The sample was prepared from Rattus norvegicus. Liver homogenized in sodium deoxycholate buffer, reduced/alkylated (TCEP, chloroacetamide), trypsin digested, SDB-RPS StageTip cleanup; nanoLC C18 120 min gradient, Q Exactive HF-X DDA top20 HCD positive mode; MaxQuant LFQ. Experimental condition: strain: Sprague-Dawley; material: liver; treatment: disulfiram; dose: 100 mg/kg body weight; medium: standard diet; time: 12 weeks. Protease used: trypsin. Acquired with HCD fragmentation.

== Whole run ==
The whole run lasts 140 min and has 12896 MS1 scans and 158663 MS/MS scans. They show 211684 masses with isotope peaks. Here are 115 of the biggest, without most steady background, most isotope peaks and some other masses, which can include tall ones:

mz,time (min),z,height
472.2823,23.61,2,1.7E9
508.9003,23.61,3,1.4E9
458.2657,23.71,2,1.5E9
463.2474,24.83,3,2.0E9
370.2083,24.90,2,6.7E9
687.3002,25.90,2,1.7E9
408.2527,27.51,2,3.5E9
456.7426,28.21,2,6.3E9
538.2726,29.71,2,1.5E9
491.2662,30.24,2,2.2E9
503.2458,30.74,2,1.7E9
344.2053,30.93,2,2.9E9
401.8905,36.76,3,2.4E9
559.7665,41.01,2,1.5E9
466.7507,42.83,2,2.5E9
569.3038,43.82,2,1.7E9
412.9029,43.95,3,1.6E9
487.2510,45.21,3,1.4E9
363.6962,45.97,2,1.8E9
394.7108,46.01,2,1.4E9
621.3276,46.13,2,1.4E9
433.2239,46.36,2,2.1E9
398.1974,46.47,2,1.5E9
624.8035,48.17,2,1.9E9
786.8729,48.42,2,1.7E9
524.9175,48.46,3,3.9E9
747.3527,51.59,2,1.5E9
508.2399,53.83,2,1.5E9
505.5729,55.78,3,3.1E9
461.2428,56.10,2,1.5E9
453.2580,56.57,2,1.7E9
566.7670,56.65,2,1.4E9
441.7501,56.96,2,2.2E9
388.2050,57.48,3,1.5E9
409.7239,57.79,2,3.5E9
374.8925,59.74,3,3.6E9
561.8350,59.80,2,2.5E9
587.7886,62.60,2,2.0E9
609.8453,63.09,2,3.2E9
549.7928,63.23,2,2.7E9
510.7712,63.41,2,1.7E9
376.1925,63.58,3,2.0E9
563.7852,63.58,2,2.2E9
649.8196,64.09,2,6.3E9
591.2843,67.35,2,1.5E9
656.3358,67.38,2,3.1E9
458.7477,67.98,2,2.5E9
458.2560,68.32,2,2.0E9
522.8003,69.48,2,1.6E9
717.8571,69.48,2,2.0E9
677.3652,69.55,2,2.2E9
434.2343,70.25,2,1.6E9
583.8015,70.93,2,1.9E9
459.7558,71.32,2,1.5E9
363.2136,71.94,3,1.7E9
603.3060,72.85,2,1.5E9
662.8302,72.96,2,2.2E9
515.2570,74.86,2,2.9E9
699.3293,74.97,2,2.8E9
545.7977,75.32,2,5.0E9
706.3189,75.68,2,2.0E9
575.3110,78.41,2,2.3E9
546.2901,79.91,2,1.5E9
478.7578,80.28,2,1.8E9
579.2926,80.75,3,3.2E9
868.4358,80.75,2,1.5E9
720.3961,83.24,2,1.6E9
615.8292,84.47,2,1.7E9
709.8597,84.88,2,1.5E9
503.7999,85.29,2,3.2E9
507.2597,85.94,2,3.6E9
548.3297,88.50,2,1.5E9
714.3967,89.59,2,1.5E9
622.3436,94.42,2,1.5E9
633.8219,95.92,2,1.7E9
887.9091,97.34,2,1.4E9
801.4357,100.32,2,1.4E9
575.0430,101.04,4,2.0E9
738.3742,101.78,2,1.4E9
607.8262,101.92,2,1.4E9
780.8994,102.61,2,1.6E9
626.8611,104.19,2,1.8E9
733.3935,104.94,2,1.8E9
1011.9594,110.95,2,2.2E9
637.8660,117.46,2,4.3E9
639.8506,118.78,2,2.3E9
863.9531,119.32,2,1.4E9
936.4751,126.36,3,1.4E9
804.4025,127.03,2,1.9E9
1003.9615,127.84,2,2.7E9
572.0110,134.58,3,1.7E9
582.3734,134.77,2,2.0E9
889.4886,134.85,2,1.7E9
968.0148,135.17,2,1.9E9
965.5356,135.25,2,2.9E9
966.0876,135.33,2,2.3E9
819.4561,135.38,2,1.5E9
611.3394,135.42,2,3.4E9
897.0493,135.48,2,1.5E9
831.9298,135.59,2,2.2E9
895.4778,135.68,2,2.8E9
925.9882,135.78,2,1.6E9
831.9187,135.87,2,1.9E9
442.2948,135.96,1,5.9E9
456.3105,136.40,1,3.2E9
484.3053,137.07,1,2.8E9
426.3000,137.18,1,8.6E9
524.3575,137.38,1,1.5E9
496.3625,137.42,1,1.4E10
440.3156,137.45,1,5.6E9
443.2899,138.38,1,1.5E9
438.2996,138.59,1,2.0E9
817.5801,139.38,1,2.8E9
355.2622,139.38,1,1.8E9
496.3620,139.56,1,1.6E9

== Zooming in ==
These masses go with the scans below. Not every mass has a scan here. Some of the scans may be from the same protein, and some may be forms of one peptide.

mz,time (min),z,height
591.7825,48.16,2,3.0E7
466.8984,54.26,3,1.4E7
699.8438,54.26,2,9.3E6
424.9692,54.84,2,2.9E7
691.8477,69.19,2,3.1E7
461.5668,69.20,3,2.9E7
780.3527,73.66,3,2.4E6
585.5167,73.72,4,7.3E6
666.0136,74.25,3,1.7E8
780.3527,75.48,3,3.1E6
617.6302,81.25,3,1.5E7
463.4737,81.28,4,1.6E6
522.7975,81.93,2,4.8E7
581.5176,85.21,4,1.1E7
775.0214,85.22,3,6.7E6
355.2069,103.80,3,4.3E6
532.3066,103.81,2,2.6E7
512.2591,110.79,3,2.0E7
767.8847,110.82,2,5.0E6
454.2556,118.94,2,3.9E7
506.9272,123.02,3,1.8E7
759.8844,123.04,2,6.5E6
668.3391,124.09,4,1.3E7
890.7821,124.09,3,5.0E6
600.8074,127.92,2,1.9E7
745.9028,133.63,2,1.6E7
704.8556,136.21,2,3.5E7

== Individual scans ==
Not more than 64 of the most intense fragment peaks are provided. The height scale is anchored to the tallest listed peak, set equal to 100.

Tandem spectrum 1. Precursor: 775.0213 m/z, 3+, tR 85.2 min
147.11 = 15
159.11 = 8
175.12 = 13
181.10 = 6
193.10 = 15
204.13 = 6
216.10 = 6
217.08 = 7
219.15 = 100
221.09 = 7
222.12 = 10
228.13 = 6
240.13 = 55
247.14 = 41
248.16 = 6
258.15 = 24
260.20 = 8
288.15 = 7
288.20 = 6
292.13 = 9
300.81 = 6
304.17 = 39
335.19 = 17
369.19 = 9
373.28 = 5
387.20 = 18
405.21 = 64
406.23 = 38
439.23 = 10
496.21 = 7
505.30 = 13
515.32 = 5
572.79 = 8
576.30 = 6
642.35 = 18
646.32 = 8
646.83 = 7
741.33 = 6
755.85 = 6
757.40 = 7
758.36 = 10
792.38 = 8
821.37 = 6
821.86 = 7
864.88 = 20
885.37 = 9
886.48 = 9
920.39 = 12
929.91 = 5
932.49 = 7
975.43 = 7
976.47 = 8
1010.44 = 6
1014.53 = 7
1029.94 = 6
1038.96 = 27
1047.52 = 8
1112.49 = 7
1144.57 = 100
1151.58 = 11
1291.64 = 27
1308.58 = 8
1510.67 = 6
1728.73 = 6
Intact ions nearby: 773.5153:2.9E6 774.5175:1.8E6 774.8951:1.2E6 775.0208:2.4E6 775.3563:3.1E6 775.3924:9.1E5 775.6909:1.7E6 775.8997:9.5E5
Peak labels: 147.11 -> y1 | 248.16 -> y2 | 335.19 -> y3 | 406.23 -> y4 | 505.30 -> y5 | 642.35 -> y6 | 886.48 -> y8 | 1014.53 -> y9 | 1151.58 -> y10 | 576.30 -> y10^2+ | 1510.67 -> y13 | 755.85 -> y13^2+ | 821.37 -> y14^2+ | 1728.73 -> y15 | 864.88 -> y15^2+ | 1010.44 -> y17^2+ | 1038.96 -> y18^2+ | 1112.49 -> y19^2+ | 247.14 -> b2 | 304.17 -> b3 | 920.39 -> y16-NH3^2+ | 1029.94 -> b18-NH3^2+ | 219.15 -> a2 | 193.10 -> int(GY-CO) | 216.10 -> int(QS) | 221.09 -> int(GY) | 240.13 -> int(VAS-H2O) | 258.15 -> int(VAS) | 292.13 -> int(YQ) | 496.21 -> int(FGYQ) | 821.86 -> y14^2+ isotope
First choice: VFGYQSMDEDHQMLHVASTK
Confidence in the match: 99%
From: Sterol 12alpha-hydroxylase P450 (Cyp8b1, Q9WVT5)

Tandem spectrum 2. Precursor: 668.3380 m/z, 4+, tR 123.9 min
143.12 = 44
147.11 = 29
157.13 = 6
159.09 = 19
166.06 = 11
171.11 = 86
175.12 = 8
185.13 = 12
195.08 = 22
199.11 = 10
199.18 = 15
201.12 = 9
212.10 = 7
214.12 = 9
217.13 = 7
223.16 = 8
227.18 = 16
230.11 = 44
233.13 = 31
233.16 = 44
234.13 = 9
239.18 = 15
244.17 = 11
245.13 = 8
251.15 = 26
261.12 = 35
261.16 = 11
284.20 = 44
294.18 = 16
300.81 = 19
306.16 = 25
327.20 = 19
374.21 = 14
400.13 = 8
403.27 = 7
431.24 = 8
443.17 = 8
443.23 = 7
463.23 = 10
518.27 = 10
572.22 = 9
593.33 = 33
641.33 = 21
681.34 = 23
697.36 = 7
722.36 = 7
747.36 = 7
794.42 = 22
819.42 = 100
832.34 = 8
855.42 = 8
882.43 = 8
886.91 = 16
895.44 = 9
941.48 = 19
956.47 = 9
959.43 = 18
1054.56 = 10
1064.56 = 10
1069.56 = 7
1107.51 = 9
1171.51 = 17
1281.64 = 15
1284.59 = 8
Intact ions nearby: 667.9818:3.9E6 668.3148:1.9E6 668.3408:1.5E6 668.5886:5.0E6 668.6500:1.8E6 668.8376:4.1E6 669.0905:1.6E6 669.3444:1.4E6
Peak labels: 147.11 -> y1 | 294.18 -> y2 | 593.33 -> y5 | 722.36 -> y6 | 819.42 -> y7 | 956.47 -> y8 | 1069.56 -> y9 | 1281.64 -> y11 | 641.33 -> y11^2+ | 747.36 -> y19^3+ | 171.11 -> b2 | 284.20 -> b3 | 143.12 -> a2 | 374.21 -> int(PYL) | 400.13 -> int(HM(+15.99)D) | 463.23 -> int(PDIH) | 697.36 -> int(PYLSVH)
First choice: VALFPYLSVHM(+15.99)DPDIHPEPTTFK
Confidence in the match: 99%
From: Sterol 12alpha-hydroxylase P450 (Cyp8b1, Q9WVT5)

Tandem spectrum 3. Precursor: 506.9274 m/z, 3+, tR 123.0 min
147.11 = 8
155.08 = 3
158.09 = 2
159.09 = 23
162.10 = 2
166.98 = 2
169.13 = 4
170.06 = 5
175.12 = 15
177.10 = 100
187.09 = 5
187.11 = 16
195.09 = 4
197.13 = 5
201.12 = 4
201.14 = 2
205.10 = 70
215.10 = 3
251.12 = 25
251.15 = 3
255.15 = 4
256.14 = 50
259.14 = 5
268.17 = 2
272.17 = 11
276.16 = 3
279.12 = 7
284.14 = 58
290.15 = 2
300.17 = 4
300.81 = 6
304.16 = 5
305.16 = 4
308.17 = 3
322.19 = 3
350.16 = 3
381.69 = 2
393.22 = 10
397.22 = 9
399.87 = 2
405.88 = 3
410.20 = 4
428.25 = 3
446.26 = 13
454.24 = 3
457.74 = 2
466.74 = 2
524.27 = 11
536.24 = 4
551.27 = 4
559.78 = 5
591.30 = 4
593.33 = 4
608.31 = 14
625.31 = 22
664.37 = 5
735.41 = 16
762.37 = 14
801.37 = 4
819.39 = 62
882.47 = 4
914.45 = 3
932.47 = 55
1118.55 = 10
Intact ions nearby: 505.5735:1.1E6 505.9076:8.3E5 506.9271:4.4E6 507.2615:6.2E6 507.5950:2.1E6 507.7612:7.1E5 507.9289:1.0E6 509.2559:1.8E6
Peak labels: 175.12 -> y1 | 322.19 -> y2 | 393.22 -> y3 | 524.27 -> y4 | 625.31 -> y5 | 762.37 -> y6 | 381.69 -> y6^2+ | 819.39 -> y7 | 410.20 -> y7^2+ | 932.47 -> y8 | 466.74 -> y8^2+ | 1118.55 -> y9 | 559.78 -> y9^2+ | 608.31 -> y10^2+ | 205.10 -> b2 | 304.16 -> b3 | 158.09 -> y1-NH3 | 305.16 -> y2-NH3 | 801.37 -> y7-H2O | 914.45 -> y8-H2O | 457.74 -> y8-H2O^2+ | 551.27 -> y9-NH3^2+ | 187.09 -> b2-H2O | 177.10 -> a2 | 169.13 -> int(VP-CO) | 195.09 -> int(GH) | 197.13 -> int(VP) | 256.14 -> int(PW-CO) | 272.17 -> int(WL-CO) | 284.14 -> int(PW) | 300.17 -> int(WL) | 397.22 -> int(PWL) | 454.24 -> int(PWLG) | 591.30 -> int(PWLGH) | 159.09 -> imm(W)
First choice: GFVPWLGHTMAFR
Confidence in the match: 99%
From: Sterol 12alpha-hydroxylase P450 (Cyp8b1, Q9WVT5)
Apparently also in the isolation window: MFAAFPTTK, charge 2, m/z 507.26; its peaks: 147.11 -> y1 | 279.12 -> b2 | 350.16 -> b3 | 446.26 -> y4 | 593.33 -> y5 | 735.41 -> y7 | 882.47 -> y8

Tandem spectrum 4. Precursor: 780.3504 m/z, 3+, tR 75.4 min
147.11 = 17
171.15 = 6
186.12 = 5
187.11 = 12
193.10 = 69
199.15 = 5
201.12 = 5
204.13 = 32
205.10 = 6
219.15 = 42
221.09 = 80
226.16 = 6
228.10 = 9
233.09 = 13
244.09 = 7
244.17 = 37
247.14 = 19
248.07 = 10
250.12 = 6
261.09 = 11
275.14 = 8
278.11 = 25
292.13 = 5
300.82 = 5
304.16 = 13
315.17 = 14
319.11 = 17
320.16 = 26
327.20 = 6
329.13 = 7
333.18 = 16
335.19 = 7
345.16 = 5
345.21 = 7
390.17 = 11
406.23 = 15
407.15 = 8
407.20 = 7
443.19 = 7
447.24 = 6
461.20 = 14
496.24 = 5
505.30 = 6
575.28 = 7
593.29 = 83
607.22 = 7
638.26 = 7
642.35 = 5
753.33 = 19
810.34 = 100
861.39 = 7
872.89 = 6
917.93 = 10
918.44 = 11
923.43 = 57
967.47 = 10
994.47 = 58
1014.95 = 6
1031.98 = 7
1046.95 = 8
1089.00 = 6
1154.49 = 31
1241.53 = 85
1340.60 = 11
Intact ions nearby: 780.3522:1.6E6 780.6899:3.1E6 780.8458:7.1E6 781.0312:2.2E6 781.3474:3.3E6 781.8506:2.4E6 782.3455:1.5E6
Relative to scan 1, this peptide measures about 15.99 Da heavier. Shared peaks include that scan's b2, b3, y1, y3, y4, y5 and y6. Moved by the same mass, divided by the ion's charge: scan 1's y15^2+ to 872.89, y18^2+ to 1046.95.
Peak labels: 147.11 -> y1 | 335.19 -> y3 | 406.23 -> y4 | 505.30 -> y5 | 642.35 -> y6 | 872.89 -> y15^2+ | 1046.95 -> y18^2+ | 247.14 -> b2 | 304.16 -> b3 | 1014.95 -> y18-CH4SO^2+ | 219.15 -> a2
First choice: VFGYQSMDEDHQM(+15.99)LHVASTK
Confidence in the match: 60%
Also possible: VFGYQSM(+15.99)DEDHQMLHVASTK [30%]
From: Sterol 12alpha-hydroxylase P450 (Cyp8b1, Q9WVT5)
Apparently also in the isolation window: GYVSC(+57.02)ALGC(+57.02)PYEGK, charge 2, m/z 780.84; its peaks: 204.13 -> y2 | 221.09 -> b2 | 320.16 -> b3 | 333.18 -> y3 | 496.24 -> y4 | 593.29 -> y5 | 638.26 -> b6 | 753.33 -> y6 | 810.34 -> y7 | 923.43 -> y8 | 994.47 -> y9 | 1154.49 -> y10 | 1241.53 -> y11 | 1340.60 -> y12

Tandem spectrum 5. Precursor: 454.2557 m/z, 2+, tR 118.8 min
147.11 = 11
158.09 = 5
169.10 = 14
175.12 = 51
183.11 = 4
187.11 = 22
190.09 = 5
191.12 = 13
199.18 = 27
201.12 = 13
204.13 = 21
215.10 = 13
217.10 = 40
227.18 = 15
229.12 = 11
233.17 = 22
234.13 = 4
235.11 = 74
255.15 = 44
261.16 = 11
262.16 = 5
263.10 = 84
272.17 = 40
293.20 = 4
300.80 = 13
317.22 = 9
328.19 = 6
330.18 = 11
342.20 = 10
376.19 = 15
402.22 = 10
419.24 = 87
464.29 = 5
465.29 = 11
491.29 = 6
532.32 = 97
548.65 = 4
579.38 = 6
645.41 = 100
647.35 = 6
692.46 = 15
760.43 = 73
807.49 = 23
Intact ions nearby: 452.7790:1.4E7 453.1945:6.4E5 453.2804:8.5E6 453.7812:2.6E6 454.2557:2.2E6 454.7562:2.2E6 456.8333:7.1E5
Peak labels: 175.12 -> y1 | 272.17 -> y2 | 419.24 -> y3 | 532.32 -> y4 | 645.41 -> y5 | 760.43 -> y6 | 263.10 -> b2 | 376.19 -> b3 | 158.09 -> y1-NH3 | 255.15 -> y2-NH3 | 402.22 -> y3-NH3 | 235.11 -> a2 | 199.18 -> int(LL-CO) | 201.12 -> int(DL-CO) | 227.18 -> int(LL) | 229.12 -> int(DL) | 233.17 -> int(LF-CO) | 261.16 -> int(LF) | 342.20 -> int(DLL)
First choice: FDLLFPR
Confidence in the match: 99%
From: Sterol 12alpha-hydroxylase P450 (Cyp8b1, Q9WVT5)

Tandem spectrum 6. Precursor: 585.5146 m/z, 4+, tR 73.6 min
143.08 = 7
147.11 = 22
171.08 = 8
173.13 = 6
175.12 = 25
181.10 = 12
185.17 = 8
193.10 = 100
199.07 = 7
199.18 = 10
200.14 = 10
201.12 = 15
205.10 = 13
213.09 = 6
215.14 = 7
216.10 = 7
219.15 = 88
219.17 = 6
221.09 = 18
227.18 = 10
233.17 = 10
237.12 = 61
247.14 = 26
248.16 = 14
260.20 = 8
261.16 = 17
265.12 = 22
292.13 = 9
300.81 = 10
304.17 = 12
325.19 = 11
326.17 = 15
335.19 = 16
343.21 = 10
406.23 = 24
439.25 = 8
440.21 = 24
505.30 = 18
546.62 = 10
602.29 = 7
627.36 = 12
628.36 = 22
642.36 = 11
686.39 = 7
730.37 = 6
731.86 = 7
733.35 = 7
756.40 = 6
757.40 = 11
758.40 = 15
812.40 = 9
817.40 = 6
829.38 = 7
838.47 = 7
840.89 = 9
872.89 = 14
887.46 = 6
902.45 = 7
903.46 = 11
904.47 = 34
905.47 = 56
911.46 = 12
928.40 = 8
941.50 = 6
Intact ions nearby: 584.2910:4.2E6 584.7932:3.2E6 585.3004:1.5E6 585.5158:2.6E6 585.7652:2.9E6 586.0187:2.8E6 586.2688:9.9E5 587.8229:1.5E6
Relative to scan 1, this peptide measures about 15.99 Da heavier. Recurring here: scan 1's b2, b3, y1, y2, y3, y4, y5 and y6. Moved by the same mass, divided by the ion's charge: scan 1's y15^2+ to 872.89.
Peak labels: 147.11 -> y1 | 248.16 -> y2 | 335.19 -> y3 | 406.23 -> y4 | 505.30 -> y5 | 642.36 -> y6 | 872.89 -> y15^2+ | 247.14 -> b2 | 304.17 -> b3 | 840.89 -> y15-CH4SO^2+ | 219.15 -> a2
First choice: VFGYQSMDEDHQM(+15.99)LHVASTK
Confidence in the match: 70%
Also possible: VFGYQSM(+15.99)DEDHQMLHVASTK [30%]
From: Sterol 12alpha-hydroxylase P450 (Cyp8b1, Q9WVT5)

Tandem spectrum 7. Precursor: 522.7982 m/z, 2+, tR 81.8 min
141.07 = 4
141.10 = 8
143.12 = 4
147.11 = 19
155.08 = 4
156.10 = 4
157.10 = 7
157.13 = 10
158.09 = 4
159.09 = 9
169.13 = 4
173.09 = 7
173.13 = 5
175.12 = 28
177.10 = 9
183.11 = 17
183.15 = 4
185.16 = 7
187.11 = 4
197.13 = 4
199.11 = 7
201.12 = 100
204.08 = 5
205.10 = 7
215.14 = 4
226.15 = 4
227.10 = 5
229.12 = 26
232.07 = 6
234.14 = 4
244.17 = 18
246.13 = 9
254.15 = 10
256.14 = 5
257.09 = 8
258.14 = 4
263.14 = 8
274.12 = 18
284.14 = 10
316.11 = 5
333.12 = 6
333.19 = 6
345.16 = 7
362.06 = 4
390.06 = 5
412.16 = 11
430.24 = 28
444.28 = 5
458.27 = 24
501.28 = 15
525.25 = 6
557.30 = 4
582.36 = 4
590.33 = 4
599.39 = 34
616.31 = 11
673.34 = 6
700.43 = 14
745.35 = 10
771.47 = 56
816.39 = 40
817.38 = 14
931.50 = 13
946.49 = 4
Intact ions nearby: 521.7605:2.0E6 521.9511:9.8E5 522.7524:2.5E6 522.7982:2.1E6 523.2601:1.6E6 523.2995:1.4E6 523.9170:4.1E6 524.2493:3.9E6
Peak labels: 175.12 -> y1 | 599.39 -> y5 | 700.43 -> y6 | 771.47 -> y7 | 931.50 -> y8 | 274.12 -> b2 | 345.16 -> b3 | 158.09 -> y1-NH3 | 582.36 -> y5-NH3 | 525.25 -> b5-H2O | 246.13 -> a2 | 333.12 -> int(C(+57.02)AT)
First choice: LC(+57.02)ATPTLLR
Confidence in the match: 99%
From: a variant or close relative of Sterol 12alpha-hydroxylase P450 (Cyp8b1, Q9WVT5)
Apparently also in the isolation window: DLAEDAPWK, charge 2, m/z 522.75; its peaks: 147.11 -> y1 | 229.12 -> b2 | 333.19 -> y2 | 430.24 -> y3 | 501.28 -> y4 | 616.31 -> y5 | 745.35 -> y6 | 816.39 -> y7

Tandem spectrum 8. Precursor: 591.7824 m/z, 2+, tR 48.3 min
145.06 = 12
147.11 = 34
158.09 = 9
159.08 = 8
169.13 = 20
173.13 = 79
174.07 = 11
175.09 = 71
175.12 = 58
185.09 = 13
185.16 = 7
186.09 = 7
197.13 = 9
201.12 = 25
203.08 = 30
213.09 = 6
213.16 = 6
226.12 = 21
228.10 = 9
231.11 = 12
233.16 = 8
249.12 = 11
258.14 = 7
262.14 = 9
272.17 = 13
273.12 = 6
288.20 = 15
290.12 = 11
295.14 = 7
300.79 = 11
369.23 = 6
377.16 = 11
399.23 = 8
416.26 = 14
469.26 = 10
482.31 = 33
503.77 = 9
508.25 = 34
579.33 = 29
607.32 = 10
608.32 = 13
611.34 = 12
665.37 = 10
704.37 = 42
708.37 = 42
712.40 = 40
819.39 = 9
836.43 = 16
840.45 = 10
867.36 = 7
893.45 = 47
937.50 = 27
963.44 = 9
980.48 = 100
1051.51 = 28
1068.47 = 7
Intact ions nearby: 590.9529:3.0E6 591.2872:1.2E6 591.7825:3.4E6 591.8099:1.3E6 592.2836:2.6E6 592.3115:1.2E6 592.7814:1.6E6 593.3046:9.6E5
Peak labels: 175.12 -> y1 | 288.20 -> y2 | 416.26 -> y3 | 579.33 -> y4 | 708.37 -> y5 | 836.43 -> y6 | 893.45 -> y7 | 980.48 -> y8 | 1051.51 -> y9 | 203.08 -> b2 | 290.12 -> b3 | 158.09 -> y1-NH3 | 399.23 -> y3-NH3 | 819.39 -> y6-NH3 | 963.44 -> y8-NH3 | 175.09 -> a2 | 145.06 -> int(SG) | 159.08 -> int(AS) | 186.09 -> int(GQ) | 273.12 -> int(SGQ)
First choice: MASGQEYQIR
Confidence in the match: 99%
From: Sterol 12alpha-hydroxylase P450 (Cyp8b1, Q9WVT5)

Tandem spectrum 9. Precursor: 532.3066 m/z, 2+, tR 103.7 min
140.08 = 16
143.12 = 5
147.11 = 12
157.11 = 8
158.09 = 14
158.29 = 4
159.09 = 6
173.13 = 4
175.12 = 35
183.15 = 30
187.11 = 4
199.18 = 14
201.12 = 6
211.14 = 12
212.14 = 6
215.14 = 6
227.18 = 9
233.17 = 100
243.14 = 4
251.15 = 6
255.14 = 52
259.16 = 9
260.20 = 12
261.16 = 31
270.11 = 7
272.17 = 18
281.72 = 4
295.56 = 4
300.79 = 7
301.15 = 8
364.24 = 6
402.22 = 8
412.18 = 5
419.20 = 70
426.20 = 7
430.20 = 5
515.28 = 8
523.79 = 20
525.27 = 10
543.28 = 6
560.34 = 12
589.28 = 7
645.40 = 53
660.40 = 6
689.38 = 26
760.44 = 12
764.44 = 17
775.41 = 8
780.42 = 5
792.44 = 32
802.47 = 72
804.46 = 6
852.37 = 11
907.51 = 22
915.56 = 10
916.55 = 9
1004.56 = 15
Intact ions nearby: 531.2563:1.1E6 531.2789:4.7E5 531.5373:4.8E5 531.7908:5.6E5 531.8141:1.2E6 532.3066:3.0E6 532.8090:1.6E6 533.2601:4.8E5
Against scan 5, the neutral mass is about 156.10 Da heavier. Shared peaks include scan 5's y1, y2, y5 and y6. Shifted by that mass: that scan's b2 to 419.20 (b3 here).
Peak labels: 175.12 -> y1 | 272.17 -> y2 | 645.40 -> y5 | 760.44 -> y6 | 907.51 -> y7 | 419.20 -> b3 | 792.44 -> b6 | 157.11 -> y1-H2O | 158.09 -> y1-NH3 | 255.14 -> y2-NH3 | 402.22 -> y3-NH3 | 775.41 -> b6-NH3 | 523.79 -> prec-NH3^2+
First choice: RFDLLFPR
Confidence in the match: 99%
From: Sterol 12alpha-hydroxylase P450 (Cyp8b1, Q9WVT5)

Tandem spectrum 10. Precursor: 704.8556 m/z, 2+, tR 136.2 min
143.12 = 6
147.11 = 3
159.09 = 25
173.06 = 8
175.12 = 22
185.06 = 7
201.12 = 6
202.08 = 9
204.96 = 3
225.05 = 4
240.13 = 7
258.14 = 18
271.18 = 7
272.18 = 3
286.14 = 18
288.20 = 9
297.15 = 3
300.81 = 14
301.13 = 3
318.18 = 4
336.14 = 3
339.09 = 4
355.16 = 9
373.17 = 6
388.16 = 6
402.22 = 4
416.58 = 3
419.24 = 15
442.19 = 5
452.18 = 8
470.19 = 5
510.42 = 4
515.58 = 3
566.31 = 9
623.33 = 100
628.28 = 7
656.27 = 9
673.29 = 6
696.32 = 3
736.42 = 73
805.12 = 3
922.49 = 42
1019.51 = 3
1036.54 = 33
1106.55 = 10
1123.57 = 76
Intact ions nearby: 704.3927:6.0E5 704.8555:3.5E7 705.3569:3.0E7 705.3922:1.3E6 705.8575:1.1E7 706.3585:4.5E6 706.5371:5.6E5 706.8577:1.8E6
Peak labels: 175.12 -> y1 | 288.20 -> y2 | 419.24 -> y3 | 566.31 -> y4 | 623.33 -> y5 | 736.42 -> y6 | 922.49 -> y7 | 1036.54 -> y8 | 1123.57 -> y9 | 173.06 -> b2 | 286.14 -> b3 | 373.17 -> b4 | 673.29 -> b6 | 271.18 -> y2-NH3 | 402.22 -> y3-NH3 | 1019.51 -> y8-NH3 | 1106.55 -> y9-NH3 | 355.16 -> b4-H2O | 470.19 -> b5-NH3 | 656.27 -> b6-NH3 | 258.14 -> a3 | 201.12 -> int(IS) | 202.08 -> int(SN) | 301.13 -> int(NW) | 318.18 -> int(LGF) | 336.14 -> int(GFM) | 388.16 -> int(SNW) | 159.09 -> imm(W)
First choice: DGISNWLGFMLR
Confidence in the match: 99%
From: Sterol 12alpha-hydroxylase P450 (Cyp8b1, Q9WVT5)

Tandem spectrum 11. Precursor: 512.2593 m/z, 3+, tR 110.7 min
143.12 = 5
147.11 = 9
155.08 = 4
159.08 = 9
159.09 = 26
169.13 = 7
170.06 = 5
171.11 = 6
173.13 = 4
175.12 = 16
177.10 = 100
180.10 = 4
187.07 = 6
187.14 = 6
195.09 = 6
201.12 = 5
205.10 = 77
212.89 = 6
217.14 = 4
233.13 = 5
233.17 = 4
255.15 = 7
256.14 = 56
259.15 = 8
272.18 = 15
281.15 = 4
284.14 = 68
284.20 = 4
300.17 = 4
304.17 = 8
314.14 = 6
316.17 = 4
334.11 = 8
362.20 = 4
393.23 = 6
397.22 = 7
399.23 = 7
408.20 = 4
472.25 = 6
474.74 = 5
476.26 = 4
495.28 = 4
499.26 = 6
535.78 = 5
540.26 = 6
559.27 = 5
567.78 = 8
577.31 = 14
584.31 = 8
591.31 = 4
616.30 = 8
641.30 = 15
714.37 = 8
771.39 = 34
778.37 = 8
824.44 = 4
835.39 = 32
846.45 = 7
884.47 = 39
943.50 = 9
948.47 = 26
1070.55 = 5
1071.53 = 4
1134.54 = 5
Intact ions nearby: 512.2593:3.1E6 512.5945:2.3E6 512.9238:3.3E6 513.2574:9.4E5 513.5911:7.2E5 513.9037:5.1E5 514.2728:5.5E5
Against scan 3, this peptide measures about 16.00 Da heavier. Shared peaks include scan 3's b2, b3, y1 and y3. Shifted by that mass: scan 3's y4 to 540.26, y5 to 641.30, y6 to 778.37, y7 to 835.39, y8 to 948.47.
Peak labels: 175.12 -> y1 | 393.23 -> y3 | 540.26 -> y4 | 641.30 -> y5 | 778.37 -> y6 | 835.39 -> y7 | 948.47 -> y8 | 474.74 -> y8^2+ | 1134.54 -> y9 | 567.78 -> y9^2+ | 616.30 -> y10^2+ | 205.10 -> b2 | 304.17 -> b3 | 476.26 -> y4-CH4SO | 577.31 -> y5-CH4SO | 714.37 -> y6-CH4SO | 771.39 -> y7-CH4SO | 884.47 -> y8-CH4SO | 1070.55 -> y9-CH4SO | 535.78 -> y9-CH4SO^2+ | 559.27 -> y9-NH3^2+ | 584.31 -> y10-CH4SO^2+ | 177.10 -> a2 | 143.12 -> int(LG-CO) | 171.11 -> int(LG) | 195.09 -> int(GH) | 256.14 -> int(PW-CO) | 272.18 -> int(WL-CO) | 284.14 -> int(PW) | 300.17 -> int(WL) | 397.22 -> int(PWL) | 159.09 -> imm(W)
First choice: GFVPWLGHTM(+15.99)AFR
Confidence in the match: 99%
From: Sterol 12alpha-hydroxylase P450 (Cyp8b1, Q9WVT5)
Apparently also in the isolation window: DAM(+15.99)LFPSFIHSQK, charge 3, m/z 512.92; its peaks: 147.11 -> y1 | 187.07 -> b2 | 334.11 -> b3 | 362.20 -> y3 | 499.26 -> y4 | 846.45 -> y7 | 943.50 -> y8

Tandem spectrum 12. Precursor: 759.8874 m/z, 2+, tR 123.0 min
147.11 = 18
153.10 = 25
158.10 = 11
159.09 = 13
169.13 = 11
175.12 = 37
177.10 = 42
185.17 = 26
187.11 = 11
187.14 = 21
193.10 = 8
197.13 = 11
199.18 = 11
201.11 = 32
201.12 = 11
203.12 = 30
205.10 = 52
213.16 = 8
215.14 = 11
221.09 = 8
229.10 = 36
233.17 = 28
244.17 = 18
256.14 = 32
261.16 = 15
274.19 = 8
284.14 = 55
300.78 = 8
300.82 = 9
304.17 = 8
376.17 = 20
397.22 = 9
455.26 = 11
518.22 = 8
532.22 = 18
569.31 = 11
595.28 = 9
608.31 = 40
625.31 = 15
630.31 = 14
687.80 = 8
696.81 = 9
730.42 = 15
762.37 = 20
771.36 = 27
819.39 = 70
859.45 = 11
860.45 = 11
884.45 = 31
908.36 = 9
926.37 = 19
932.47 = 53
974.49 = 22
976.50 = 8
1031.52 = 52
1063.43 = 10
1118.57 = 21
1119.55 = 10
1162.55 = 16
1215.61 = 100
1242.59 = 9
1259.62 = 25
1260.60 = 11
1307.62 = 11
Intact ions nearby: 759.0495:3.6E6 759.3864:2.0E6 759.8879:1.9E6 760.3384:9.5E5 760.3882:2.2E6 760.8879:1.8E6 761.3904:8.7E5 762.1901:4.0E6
Same neutral mass as scan 3, in a different charge state and at about the same time. Shared peaks include that scan's b3, y1, y5, y6, y7, y8, y9 and y10^2+.
Peak labels: 175.12 -> y1 | 625.31 -> y5 | 762.37 -> y6 | 819.39 -> y7 | 932.47 -> y8 | 1118.57 -> y9 | 1215.61 -> y10 | 608.31 -> y10^2+ | 205.10 -> b2 | 304.17 -> b3 | 177.10 -> a2 | 397.22 -> int(PWL) | 159.09 -> imm(W)
First choice: GFVPWLGHTMAFR
Confidence in the match: 99%
From: Sterol 12alpha-hydroxylase P450 (Cyp8b1, Q9WVT5)

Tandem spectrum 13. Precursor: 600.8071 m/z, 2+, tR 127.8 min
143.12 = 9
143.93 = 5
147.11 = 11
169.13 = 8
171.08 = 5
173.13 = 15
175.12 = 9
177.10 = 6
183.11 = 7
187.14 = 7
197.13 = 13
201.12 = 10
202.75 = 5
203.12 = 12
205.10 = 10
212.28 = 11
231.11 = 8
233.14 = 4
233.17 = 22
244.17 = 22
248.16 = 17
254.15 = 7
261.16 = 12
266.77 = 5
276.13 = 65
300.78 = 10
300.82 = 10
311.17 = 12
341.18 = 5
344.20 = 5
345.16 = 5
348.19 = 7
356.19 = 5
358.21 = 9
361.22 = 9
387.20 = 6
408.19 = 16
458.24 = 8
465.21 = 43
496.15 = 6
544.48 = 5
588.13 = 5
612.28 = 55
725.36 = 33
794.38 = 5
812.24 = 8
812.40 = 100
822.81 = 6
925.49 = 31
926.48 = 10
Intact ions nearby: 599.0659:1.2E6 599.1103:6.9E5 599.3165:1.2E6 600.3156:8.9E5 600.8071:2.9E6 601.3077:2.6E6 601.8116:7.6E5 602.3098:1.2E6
Peak labels: 147.11 -> y1 | 248.16 -> y2 | 408.19 -> y3 | 465.21 -> y4 | 612.28 -> y5 | 725.36 -> y6 | 812.40 -> y7 | 925.49 -> y8 | 276.13 -> b3 | 794.38 -> y7-H2O | 458.24 -> b5-H2O | 173.13 -> int(LS-CO) | 177.10 -> int(GF-CO) | 183.11 -> int(LS-H2O) | 201.12 -> int(LS) | 205.10 -> int(GF) | 233.17 -> int(FL-CO) | 261.16 -> int(FL) | 348.19 -> int(FLS)
First choice: AGFLSLFGC(+57.02)TK
Confidence in the match: 99%
From: Sterol 12alpha-hydroxylase P450 (Cyp8b1, Q9WVT5)

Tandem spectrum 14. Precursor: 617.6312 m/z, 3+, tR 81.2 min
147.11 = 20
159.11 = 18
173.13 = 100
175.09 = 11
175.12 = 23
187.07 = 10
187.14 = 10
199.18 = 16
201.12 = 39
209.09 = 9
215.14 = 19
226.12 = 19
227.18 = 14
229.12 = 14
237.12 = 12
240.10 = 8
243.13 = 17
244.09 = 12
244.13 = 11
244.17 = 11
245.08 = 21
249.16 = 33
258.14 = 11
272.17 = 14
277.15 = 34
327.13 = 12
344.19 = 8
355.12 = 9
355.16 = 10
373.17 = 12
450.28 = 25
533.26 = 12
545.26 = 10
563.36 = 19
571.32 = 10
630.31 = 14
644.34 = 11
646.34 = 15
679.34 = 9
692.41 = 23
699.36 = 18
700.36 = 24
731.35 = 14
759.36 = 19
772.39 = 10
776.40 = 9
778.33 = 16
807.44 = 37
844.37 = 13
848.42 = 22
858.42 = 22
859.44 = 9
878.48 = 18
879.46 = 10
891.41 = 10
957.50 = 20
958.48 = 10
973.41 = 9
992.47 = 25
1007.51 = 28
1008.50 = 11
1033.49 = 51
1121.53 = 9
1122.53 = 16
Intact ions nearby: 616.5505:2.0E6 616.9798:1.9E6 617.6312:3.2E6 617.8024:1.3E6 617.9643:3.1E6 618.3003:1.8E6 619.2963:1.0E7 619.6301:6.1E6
Peak labels: 147.11 -> y1 | 450.28 -> y3 | 563.36 -> y4 | 692.41 -> y5 | 807.44 -> y6 | 878.48 -> y7 | 1007.51 -> y8 | 1122.53 -> y9 | 244.13 -> b2 | 373.17 -> b3 | 844.37 -> b7 | 973.41 -> b8 | 731.35 -> y12-NH3^2+ | 226.12 -> b2-H2O | 355.16 -> b3-H2O
First choice: DKEQDLDEADELFRK
Confidence in the match: 99%
From: Sterol 12alpha-hydroxylase P450 (Cyp8b1, Q9WVT5)

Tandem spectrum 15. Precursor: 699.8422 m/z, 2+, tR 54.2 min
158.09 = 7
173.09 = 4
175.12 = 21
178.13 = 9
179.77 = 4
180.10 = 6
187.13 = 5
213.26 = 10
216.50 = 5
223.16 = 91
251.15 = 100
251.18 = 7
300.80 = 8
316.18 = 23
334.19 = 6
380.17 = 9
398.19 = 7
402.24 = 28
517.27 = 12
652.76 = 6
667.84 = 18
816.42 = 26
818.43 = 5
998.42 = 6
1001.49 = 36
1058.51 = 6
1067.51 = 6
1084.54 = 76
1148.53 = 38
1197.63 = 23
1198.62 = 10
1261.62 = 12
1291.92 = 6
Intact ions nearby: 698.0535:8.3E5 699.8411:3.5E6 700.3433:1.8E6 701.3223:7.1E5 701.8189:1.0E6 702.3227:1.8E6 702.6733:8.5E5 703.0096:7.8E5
Peak labels: 175.12 -> y1 | 402.24 -> y3 | 517.27 -> y4 | 816.42 -> y7 | 1001.49 -> y9 | 1148.53 -> y10 | 1261.62 -> y11 | 251.15 -> b2 | 398.19 -> b3 | 158.09 -> y1-NH3 | 1084.54 -> y10-CH4SO | 334.19 -> b3-CH4SO | 380.17 -> b3-H2O | 223.16 -> a2 | 667.84 -> prec-CH4SO^2+
First choice: HLM(+15.99)GQGLEDLNR
Confidence in the match: 99%
From: Sterol 12alpha-hydroxylase P450 (Cyp8b1, Q9WVT5)

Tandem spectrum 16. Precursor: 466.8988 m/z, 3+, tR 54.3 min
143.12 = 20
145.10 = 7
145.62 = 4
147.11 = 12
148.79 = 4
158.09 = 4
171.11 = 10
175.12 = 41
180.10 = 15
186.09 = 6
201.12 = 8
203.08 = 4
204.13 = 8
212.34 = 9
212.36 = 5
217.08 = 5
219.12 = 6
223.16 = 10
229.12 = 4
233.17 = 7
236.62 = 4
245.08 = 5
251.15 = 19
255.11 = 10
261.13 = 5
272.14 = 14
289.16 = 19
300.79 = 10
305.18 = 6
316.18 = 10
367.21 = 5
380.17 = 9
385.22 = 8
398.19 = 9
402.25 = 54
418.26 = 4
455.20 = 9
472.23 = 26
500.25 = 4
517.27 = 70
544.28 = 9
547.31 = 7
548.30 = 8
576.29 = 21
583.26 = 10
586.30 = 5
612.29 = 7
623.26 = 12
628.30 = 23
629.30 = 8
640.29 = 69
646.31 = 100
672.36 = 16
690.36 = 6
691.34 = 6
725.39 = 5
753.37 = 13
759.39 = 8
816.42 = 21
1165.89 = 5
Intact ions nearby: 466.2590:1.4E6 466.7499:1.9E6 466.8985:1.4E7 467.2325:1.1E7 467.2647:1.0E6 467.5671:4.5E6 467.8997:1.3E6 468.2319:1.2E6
The same neutral mass as scan 15, at another charge and at about the same time. Recurring here: scan 15's b2, b3, y1, y3, y4 and y7.
Peak labels: 175.12 -> y1 | 289.16 -> y2 | 402.25 -> y3 | 517.27 -> y4 | 646.31 -> y5 | 759.39 -> y6 | 816.42 -> y7 | 251.15 -> b2 | 398.19 -> b3 | 455.20 -> b4 | 583.26 -> b5 | 640.29 -> b6 | 753.37 -> b7 | 158.09 -> y1-NH3 | 272.14 -> y2-NH3 | 385.22 -> y3-NH3 | 500.25 -> y4-NH3 | 628.30 -> y5-H2O | 629.30 -> y5-NH3 | 380.17 -> b3-H2O | 576.29 -> b6-CH4SO | 623.26 -> b6-NH3 | 223.16 -> a2 | 143.12 -> int(GL-CO) | 171.11 -> int(GL) | 186.09 -> int(GQ) | 201.12 -> int(DL-CO) | 217.08 -> int(ED-CO) | 229.12 -> int(DL) | 245.08 -> int(ED) | 261.13 -> int(LM(+15.99))
First choice: HLM(+15.99)GQGLEDLNR
Confidence in the match: 99%
From: Sterol 12alpha-hydroxylase P450 (Cyp8b1, Q9WVT5)

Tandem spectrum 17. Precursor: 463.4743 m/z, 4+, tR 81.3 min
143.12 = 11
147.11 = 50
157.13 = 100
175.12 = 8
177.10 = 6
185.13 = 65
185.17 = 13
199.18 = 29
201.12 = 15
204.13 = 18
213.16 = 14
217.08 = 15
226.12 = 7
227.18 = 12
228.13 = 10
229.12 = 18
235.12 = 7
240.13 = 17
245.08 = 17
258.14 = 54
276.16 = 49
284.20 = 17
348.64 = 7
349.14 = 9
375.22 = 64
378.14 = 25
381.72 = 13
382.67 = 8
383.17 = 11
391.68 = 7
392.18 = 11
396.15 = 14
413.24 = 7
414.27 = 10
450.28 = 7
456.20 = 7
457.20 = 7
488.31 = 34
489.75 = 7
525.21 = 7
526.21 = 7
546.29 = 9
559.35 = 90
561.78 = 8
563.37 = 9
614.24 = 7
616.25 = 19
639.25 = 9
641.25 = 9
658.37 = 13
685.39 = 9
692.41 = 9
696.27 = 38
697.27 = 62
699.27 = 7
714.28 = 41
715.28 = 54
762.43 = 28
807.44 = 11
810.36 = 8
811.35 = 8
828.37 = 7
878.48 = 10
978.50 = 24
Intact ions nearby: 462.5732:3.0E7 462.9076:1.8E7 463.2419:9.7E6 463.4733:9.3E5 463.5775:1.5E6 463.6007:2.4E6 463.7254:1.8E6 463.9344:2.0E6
Same neutral mass as scan 14, at another charge and at about the same time. Recurring here: that scan's y1, y3, y4, y5, y6 and y7.
Peak labels: 147.11 -> y1 | 450.28 -> y3 | 563.37 -> y4 | 692.41 -> y5 | 807.44 -> y6 | 878.48 -> y7 | 561.78 -> y9^2+ | 616.25 -> b5 | 226.12 -> b2-H2O
First choice: DKEQDLDEADELFRK
Confidence in the match: 90%
From: Sterol 12alpha-hydroxylase P450 (Cyp8b1, Q9WVT5)

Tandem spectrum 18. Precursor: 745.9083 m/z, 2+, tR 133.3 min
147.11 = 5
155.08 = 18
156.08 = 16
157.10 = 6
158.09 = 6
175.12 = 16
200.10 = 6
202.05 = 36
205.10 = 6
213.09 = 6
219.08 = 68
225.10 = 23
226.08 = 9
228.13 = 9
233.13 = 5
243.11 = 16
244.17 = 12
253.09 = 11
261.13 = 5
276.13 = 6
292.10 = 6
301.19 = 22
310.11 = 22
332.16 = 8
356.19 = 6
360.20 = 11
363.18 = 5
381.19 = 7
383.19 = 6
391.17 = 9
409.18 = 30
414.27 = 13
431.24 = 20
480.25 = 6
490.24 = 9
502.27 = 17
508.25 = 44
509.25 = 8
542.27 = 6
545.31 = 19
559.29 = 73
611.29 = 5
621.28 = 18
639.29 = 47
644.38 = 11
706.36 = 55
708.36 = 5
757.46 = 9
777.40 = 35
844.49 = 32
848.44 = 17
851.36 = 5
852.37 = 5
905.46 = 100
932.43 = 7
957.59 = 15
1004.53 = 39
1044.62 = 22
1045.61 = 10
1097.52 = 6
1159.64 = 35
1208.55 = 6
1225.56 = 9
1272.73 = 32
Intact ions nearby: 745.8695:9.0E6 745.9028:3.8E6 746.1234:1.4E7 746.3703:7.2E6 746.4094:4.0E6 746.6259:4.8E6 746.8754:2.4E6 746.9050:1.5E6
Peak labels: 147.11 -> y1 | 244.17 -> y2 | 301.19 -> y3 | 414.27 -> y4 | 545.31 -> y5 | 644.38 -> y6 | 757.46 -> y7 | 844.49 -> y8 | 957.59 -> y9 | 1044.62 -> y10 | 1159.64 -> y11 | 1272.73 -> y12 | 219.08 -> b2 | 332.16 -> b3 | 155.08 -> b2-CH4SO
First choice: AM(+15.99)LDSLSLVMLGPK
Confidence in the match: 90%
From: Sterol 12alpha-hydroxylase P450 (Cyp8b1, Q9WVT5)

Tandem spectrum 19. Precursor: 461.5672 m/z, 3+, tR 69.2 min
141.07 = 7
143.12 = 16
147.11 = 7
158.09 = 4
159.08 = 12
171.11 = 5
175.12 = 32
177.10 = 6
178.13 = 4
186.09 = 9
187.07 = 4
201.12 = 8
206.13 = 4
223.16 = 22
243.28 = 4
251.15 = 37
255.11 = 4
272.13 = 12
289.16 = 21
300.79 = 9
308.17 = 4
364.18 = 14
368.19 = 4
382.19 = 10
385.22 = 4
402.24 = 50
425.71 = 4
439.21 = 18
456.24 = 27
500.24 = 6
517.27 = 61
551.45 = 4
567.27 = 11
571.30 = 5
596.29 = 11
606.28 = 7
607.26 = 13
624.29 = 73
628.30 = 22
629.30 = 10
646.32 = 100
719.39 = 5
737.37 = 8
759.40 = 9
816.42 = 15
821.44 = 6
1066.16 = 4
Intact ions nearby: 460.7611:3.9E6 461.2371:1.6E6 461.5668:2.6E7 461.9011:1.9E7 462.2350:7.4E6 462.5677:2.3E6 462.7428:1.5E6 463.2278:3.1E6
Against scan 15, the neutral mass is about 15.99 Da lighter. The peaks in common include scan 15's b2, y1, y3, y4 and y7. Shifted by that mass: that scan's b3 to 382.19.
Peak labels: 175.12 -> y1 | 289.16 -> y2 | 402.24 -> y3 | 517.27 -> y4 | 646.32 -> y5 | 759.40 -> y6 | 816.42 -> y7 | 251.15 -> b2 | 382.19 -> b3 | 439.21 -> b4 | 567.27 -> b5 | 624.29 -> b6 | 737.37 -> b7 | 158.09 -> y1-NH3 | 272.13 -> y2-NH3 | 385.22 -> y3-NH3 | 500.24 -> y4-NH3 | 628.30 -> y5-H2O | 364.18 -> b3-H2O | 606.28 -> b6-H2O | 607.26 -> b6-NH3 | 223.16 -> a2 | 596.29 -> a6 | 143.12 -> int(GL-CO) | 171.11 -> int(GL) | 186.09 -> int(GQ)
First choice: HLMGQGLEDLNR
Confidence in the match: 99%
From: Sterol 12alpha-hydroxylase P450 (Cyp8b1, Q9WVT5)

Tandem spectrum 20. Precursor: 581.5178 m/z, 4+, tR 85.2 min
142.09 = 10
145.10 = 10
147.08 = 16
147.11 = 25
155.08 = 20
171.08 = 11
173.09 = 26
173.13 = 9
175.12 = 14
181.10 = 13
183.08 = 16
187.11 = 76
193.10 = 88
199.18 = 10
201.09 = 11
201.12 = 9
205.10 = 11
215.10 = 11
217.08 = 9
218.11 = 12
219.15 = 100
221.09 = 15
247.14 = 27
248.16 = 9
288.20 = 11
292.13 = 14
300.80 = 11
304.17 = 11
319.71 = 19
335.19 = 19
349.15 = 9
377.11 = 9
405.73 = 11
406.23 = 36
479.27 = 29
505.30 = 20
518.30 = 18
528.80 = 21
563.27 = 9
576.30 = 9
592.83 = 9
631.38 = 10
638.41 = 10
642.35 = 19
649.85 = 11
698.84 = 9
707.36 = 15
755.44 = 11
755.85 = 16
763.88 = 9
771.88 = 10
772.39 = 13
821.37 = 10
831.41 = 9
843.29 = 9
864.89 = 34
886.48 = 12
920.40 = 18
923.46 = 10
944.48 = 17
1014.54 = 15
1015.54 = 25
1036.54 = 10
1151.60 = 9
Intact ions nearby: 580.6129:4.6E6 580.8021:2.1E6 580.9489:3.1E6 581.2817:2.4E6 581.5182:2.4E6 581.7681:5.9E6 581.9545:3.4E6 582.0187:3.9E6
Same neutral mass as scan 1, in a different charge state and at about the same time. Recurring here: that scan's y6, y8, y9, y10, y10^2+, y13^2+, y14^2+ and y15^2+.
Peak labels: 147.11 -> y1 | 248.16 -> y2 | 335.19 -> y3 | 406.23 -> y4 | 505.30 -> y5 | 642.35 -> y6 | 755.44 -> y7 | 886.48 -> y8 | 1014.54 -> y9 | 1151.60 -> y10 | 576.30 -> y10^2+ | 755.85 -> y13^2+ | 821.37 -> y14^2+ | 864.89 -> y15^2+ | 247.14 -> b2 | 304.17 -> b3 | 920.40 -> y16-NH3^2+ | 219.15 -> a2 | 349.15 -> int(GYQ)
First choice: VFGYQSMDEDHQMLHVASTK
Confidence in the match: 99%
From: Sterol 12alpha-hydroxylase P450 (Cyp8b1, Q9WVT5)

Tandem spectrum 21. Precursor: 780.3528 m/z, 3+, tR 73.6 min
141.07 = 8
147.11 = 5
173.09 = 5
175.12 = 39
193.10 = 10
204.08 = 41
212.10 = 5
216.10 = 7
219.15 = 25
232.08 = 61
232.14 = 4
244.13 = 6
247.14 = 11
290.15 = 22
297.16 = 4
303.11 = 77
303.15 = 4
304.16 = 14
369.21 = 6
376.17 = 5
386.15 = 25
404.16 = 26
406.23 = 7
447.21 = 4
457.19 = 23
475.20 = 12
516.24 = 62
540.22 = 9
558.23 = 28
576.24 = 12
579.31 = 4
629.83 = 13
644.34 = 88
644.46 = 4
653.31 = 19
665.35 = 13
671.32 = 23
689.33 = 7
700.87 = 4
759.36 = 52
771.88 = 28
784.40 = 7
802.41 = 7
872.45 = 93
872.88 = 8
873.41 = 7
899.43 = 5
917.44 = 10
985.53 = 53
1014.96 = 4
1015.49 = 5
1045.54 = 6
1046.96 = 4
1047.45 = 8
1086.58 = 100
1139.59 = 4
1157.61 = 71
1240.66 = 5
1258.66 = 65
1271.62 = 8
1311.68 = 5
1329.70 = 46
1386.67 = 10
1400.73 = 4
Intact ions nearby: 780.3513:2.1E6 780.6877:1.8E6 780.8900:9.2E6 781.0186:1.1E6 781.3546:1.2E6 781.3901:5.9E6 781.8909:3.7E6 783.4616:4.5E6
Against scan 20, this peptide measures about 15.99 Da heavier. The peaks in common include scan 20's b2, b3, y1 and y4. Shifted by that mass, divided by the ion's charge: that scan's y15^2+ to 872.88.
Peak labels: 147.11 -> y1 | 406.23 -> y4 | 872.88 -> y15^2+ | 1046.96 -> y18^2+ | 247.14 -> b2 | 304.16 -> b3 | 1014.96 -> y18-CH4SO^2+ | 219.15 -> a2
First choice: VFGYQSMDEDHQM(+15.99)LHVASTK
Confidence in the match: 60%
Also possible: VFGYQSM(+15.99)DEDHQMLHVASTK [30%]
From: Sterol 12alpha-hydroxylase P450 (Cyp8b1, Q9WVT5)

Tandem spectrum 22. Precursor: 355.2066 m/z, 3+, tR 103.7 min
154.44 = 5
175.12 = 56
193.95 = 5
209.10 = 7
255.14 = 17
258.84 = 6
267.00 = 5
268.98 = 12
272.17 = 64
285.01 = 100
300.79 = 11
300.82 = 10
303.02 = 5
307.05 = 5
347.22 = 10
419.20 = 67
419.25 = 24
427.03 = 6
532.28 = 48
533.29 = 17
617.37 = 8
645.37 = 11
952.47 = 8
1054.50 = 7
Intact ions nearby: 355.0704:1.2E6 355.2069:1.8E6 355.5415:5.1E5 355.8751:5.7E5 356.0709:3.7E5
The same neutral mass as scan 9, at another charge and at about the same time. The peaks in common include that scan's b3, y1 and y2.
Peak labels: 175.12 -> y1 | 272.17 -> y2 | 419.20 -> b3 | 532.28 -> b4 | 645.37 -> b5 | 255.14 -> y2-NH3
First choice: RFDLLFPR
Confidence in the match: 99%
From: Sterol 12alpha-hydroxylase P450 (Cyp8b1, Q9WVT5)

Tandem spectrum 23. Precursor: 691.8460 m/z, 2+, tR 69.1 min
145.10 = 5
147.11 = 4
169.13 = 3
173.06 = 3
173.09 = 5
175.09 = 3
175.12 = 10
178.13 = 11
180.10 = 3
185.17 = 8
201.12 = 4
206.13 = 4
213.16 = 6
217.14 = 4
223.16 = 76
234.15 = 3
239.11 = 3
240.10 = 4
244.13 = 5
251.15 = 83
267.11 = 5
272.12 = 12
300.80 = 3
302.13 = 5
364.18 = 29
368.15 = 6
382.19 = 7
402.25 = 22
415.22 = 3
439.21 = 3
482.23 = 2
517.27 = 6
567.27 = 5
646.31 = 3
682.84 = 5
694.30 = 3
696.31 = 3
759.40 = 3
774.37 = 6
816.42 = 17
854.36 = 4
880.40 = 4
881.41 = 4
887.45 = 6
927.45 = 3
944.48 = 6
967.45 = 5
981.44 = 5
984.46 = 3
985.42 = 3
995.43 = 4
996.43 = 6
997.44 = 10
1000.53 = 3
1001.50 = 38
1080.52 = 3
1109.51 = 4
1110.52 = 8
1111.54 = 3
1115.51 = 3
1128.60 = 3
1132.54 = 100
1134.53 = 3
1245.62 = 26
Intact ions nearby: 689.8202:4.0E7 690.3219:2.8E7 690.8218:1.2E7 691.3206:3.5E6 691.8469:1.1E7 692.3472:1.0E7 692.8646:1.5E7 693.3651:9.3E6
Same neutral mass as scan 19, at another charge and at about the same time. Shared peaks include scan 19's b4, b5, y1, y3, y4, y5, y6 and y7.
Peak labels: 175.12 -> y1 | 402.25 -> y3 | 517.27 -> y4 | 646.31 -> y5 | 759.40 -> y6 | 816.42 -> y7 | 944.48 -> y8 | 1001.50 -> y9 | 1132.54 -> y10 | 1245.62 -> y11 | 251.15 -> b2 | 382.19 -> b3 | 439.21 -> b4 | 567.27 -> b5 | 981.44 -> b9 | 927.45 -> y8-NH3 | 1115.51 -> y10-NH3 | 364.18 -> b3-H2O | 223.16 -> a2 | 682.84 -> prec-H2O^2+
First choice: HLMGQGLEDLNR
Confidence in the match: 99%
From: Sterol 12alpha-hydroxylase P450 (Cyp8b1, Q9WVT5)

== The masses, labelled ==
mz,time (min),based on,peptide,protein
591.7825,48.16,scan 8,MASGQEYQIR,Cyp8b1
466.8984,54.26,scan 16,HLM(+15.99)GQGLEDLNR,Cyp8b1
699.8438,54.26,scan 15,HLM(+15.99)GQGLEDLNR,Cyp8b1
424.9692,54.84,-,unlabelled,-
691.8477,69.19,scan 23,HLMGQGLEDLNR,Cyp8b1
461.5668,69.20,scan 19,HLMGQGLEDLNR,Cyp8b1
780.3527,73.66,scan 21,VFGYQSMDEDHQM(+15.99)LHVASTK (site uncertain),Cyp8b1
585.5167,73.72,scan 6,VFGYQSMDEDHQM(+15.99)LHVASTK (site uncertain),Cyp8b1
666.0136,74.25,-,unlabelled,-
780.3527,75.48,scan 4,VFGYQSMDEDHQM(+15.99)LHVASTK (site uncertain),Cyp8b1
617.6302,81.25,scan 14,DKEQDLDEADELFRK,Cyp8b1
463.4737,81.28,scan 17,DKEQDLDEADELFRK,Cyp8b1
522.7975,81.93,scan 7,LC(+57.02)ATPTLLR,a variant or close relative of Cyp8b1
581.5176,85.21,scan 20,VFGYQSMDEDHQMLHVASTK,Cyp8b1
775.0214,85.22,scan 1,VFGYQSMDEDHQMLHVASTK,Cyp8b1
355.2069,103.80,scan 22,RFDLLFPR,Cyp8b1
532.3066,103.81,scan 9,RFDLLFPR,Cyp8b1
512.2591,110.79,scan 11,GFVPWLGHTM(+15.99)AFR,Cyp8b1
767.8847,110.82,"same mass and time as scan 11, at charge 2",GFVPWLGHTM(+15.99)AFR,Cyp8b1
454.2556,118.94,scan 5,FDLLFPR,Cyp8b1
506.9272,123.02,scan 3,GFVPWLGHTMAFR,Cyp8b1
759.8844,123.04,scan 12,GFVPWLGHTMAFR,Cyp8b1
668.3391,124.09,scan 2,VALFPYLSVHM(+15.99)DPDIHPEPTTFK,Cyp8b1
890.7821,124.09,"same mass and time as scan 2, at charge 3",VALFPYLSVHM(+15.99)DPDIHPEPTTFK,Cyp8b1
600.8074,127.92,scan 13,AGFLSLFGC(+57.02)TK,Cyp8b1
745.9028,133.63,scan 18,AM(+15.99)LDSLSLVMLGPK,Cyp8b1
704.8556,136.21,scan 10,DGISNWLGFMLR,Cyp8b1

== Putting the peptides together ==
- Scans 1, 2, 3, 4, 5, 6, 7, 8, 9, 10, 11, 12, 13, 14, 15, 16, 17, 18, 19, 20, 21, 22 and 23: 12 peptides of Sterol 12alpha-hydroxylase P450 (Cyp8b1, Q9WVT5) or of its close relatives.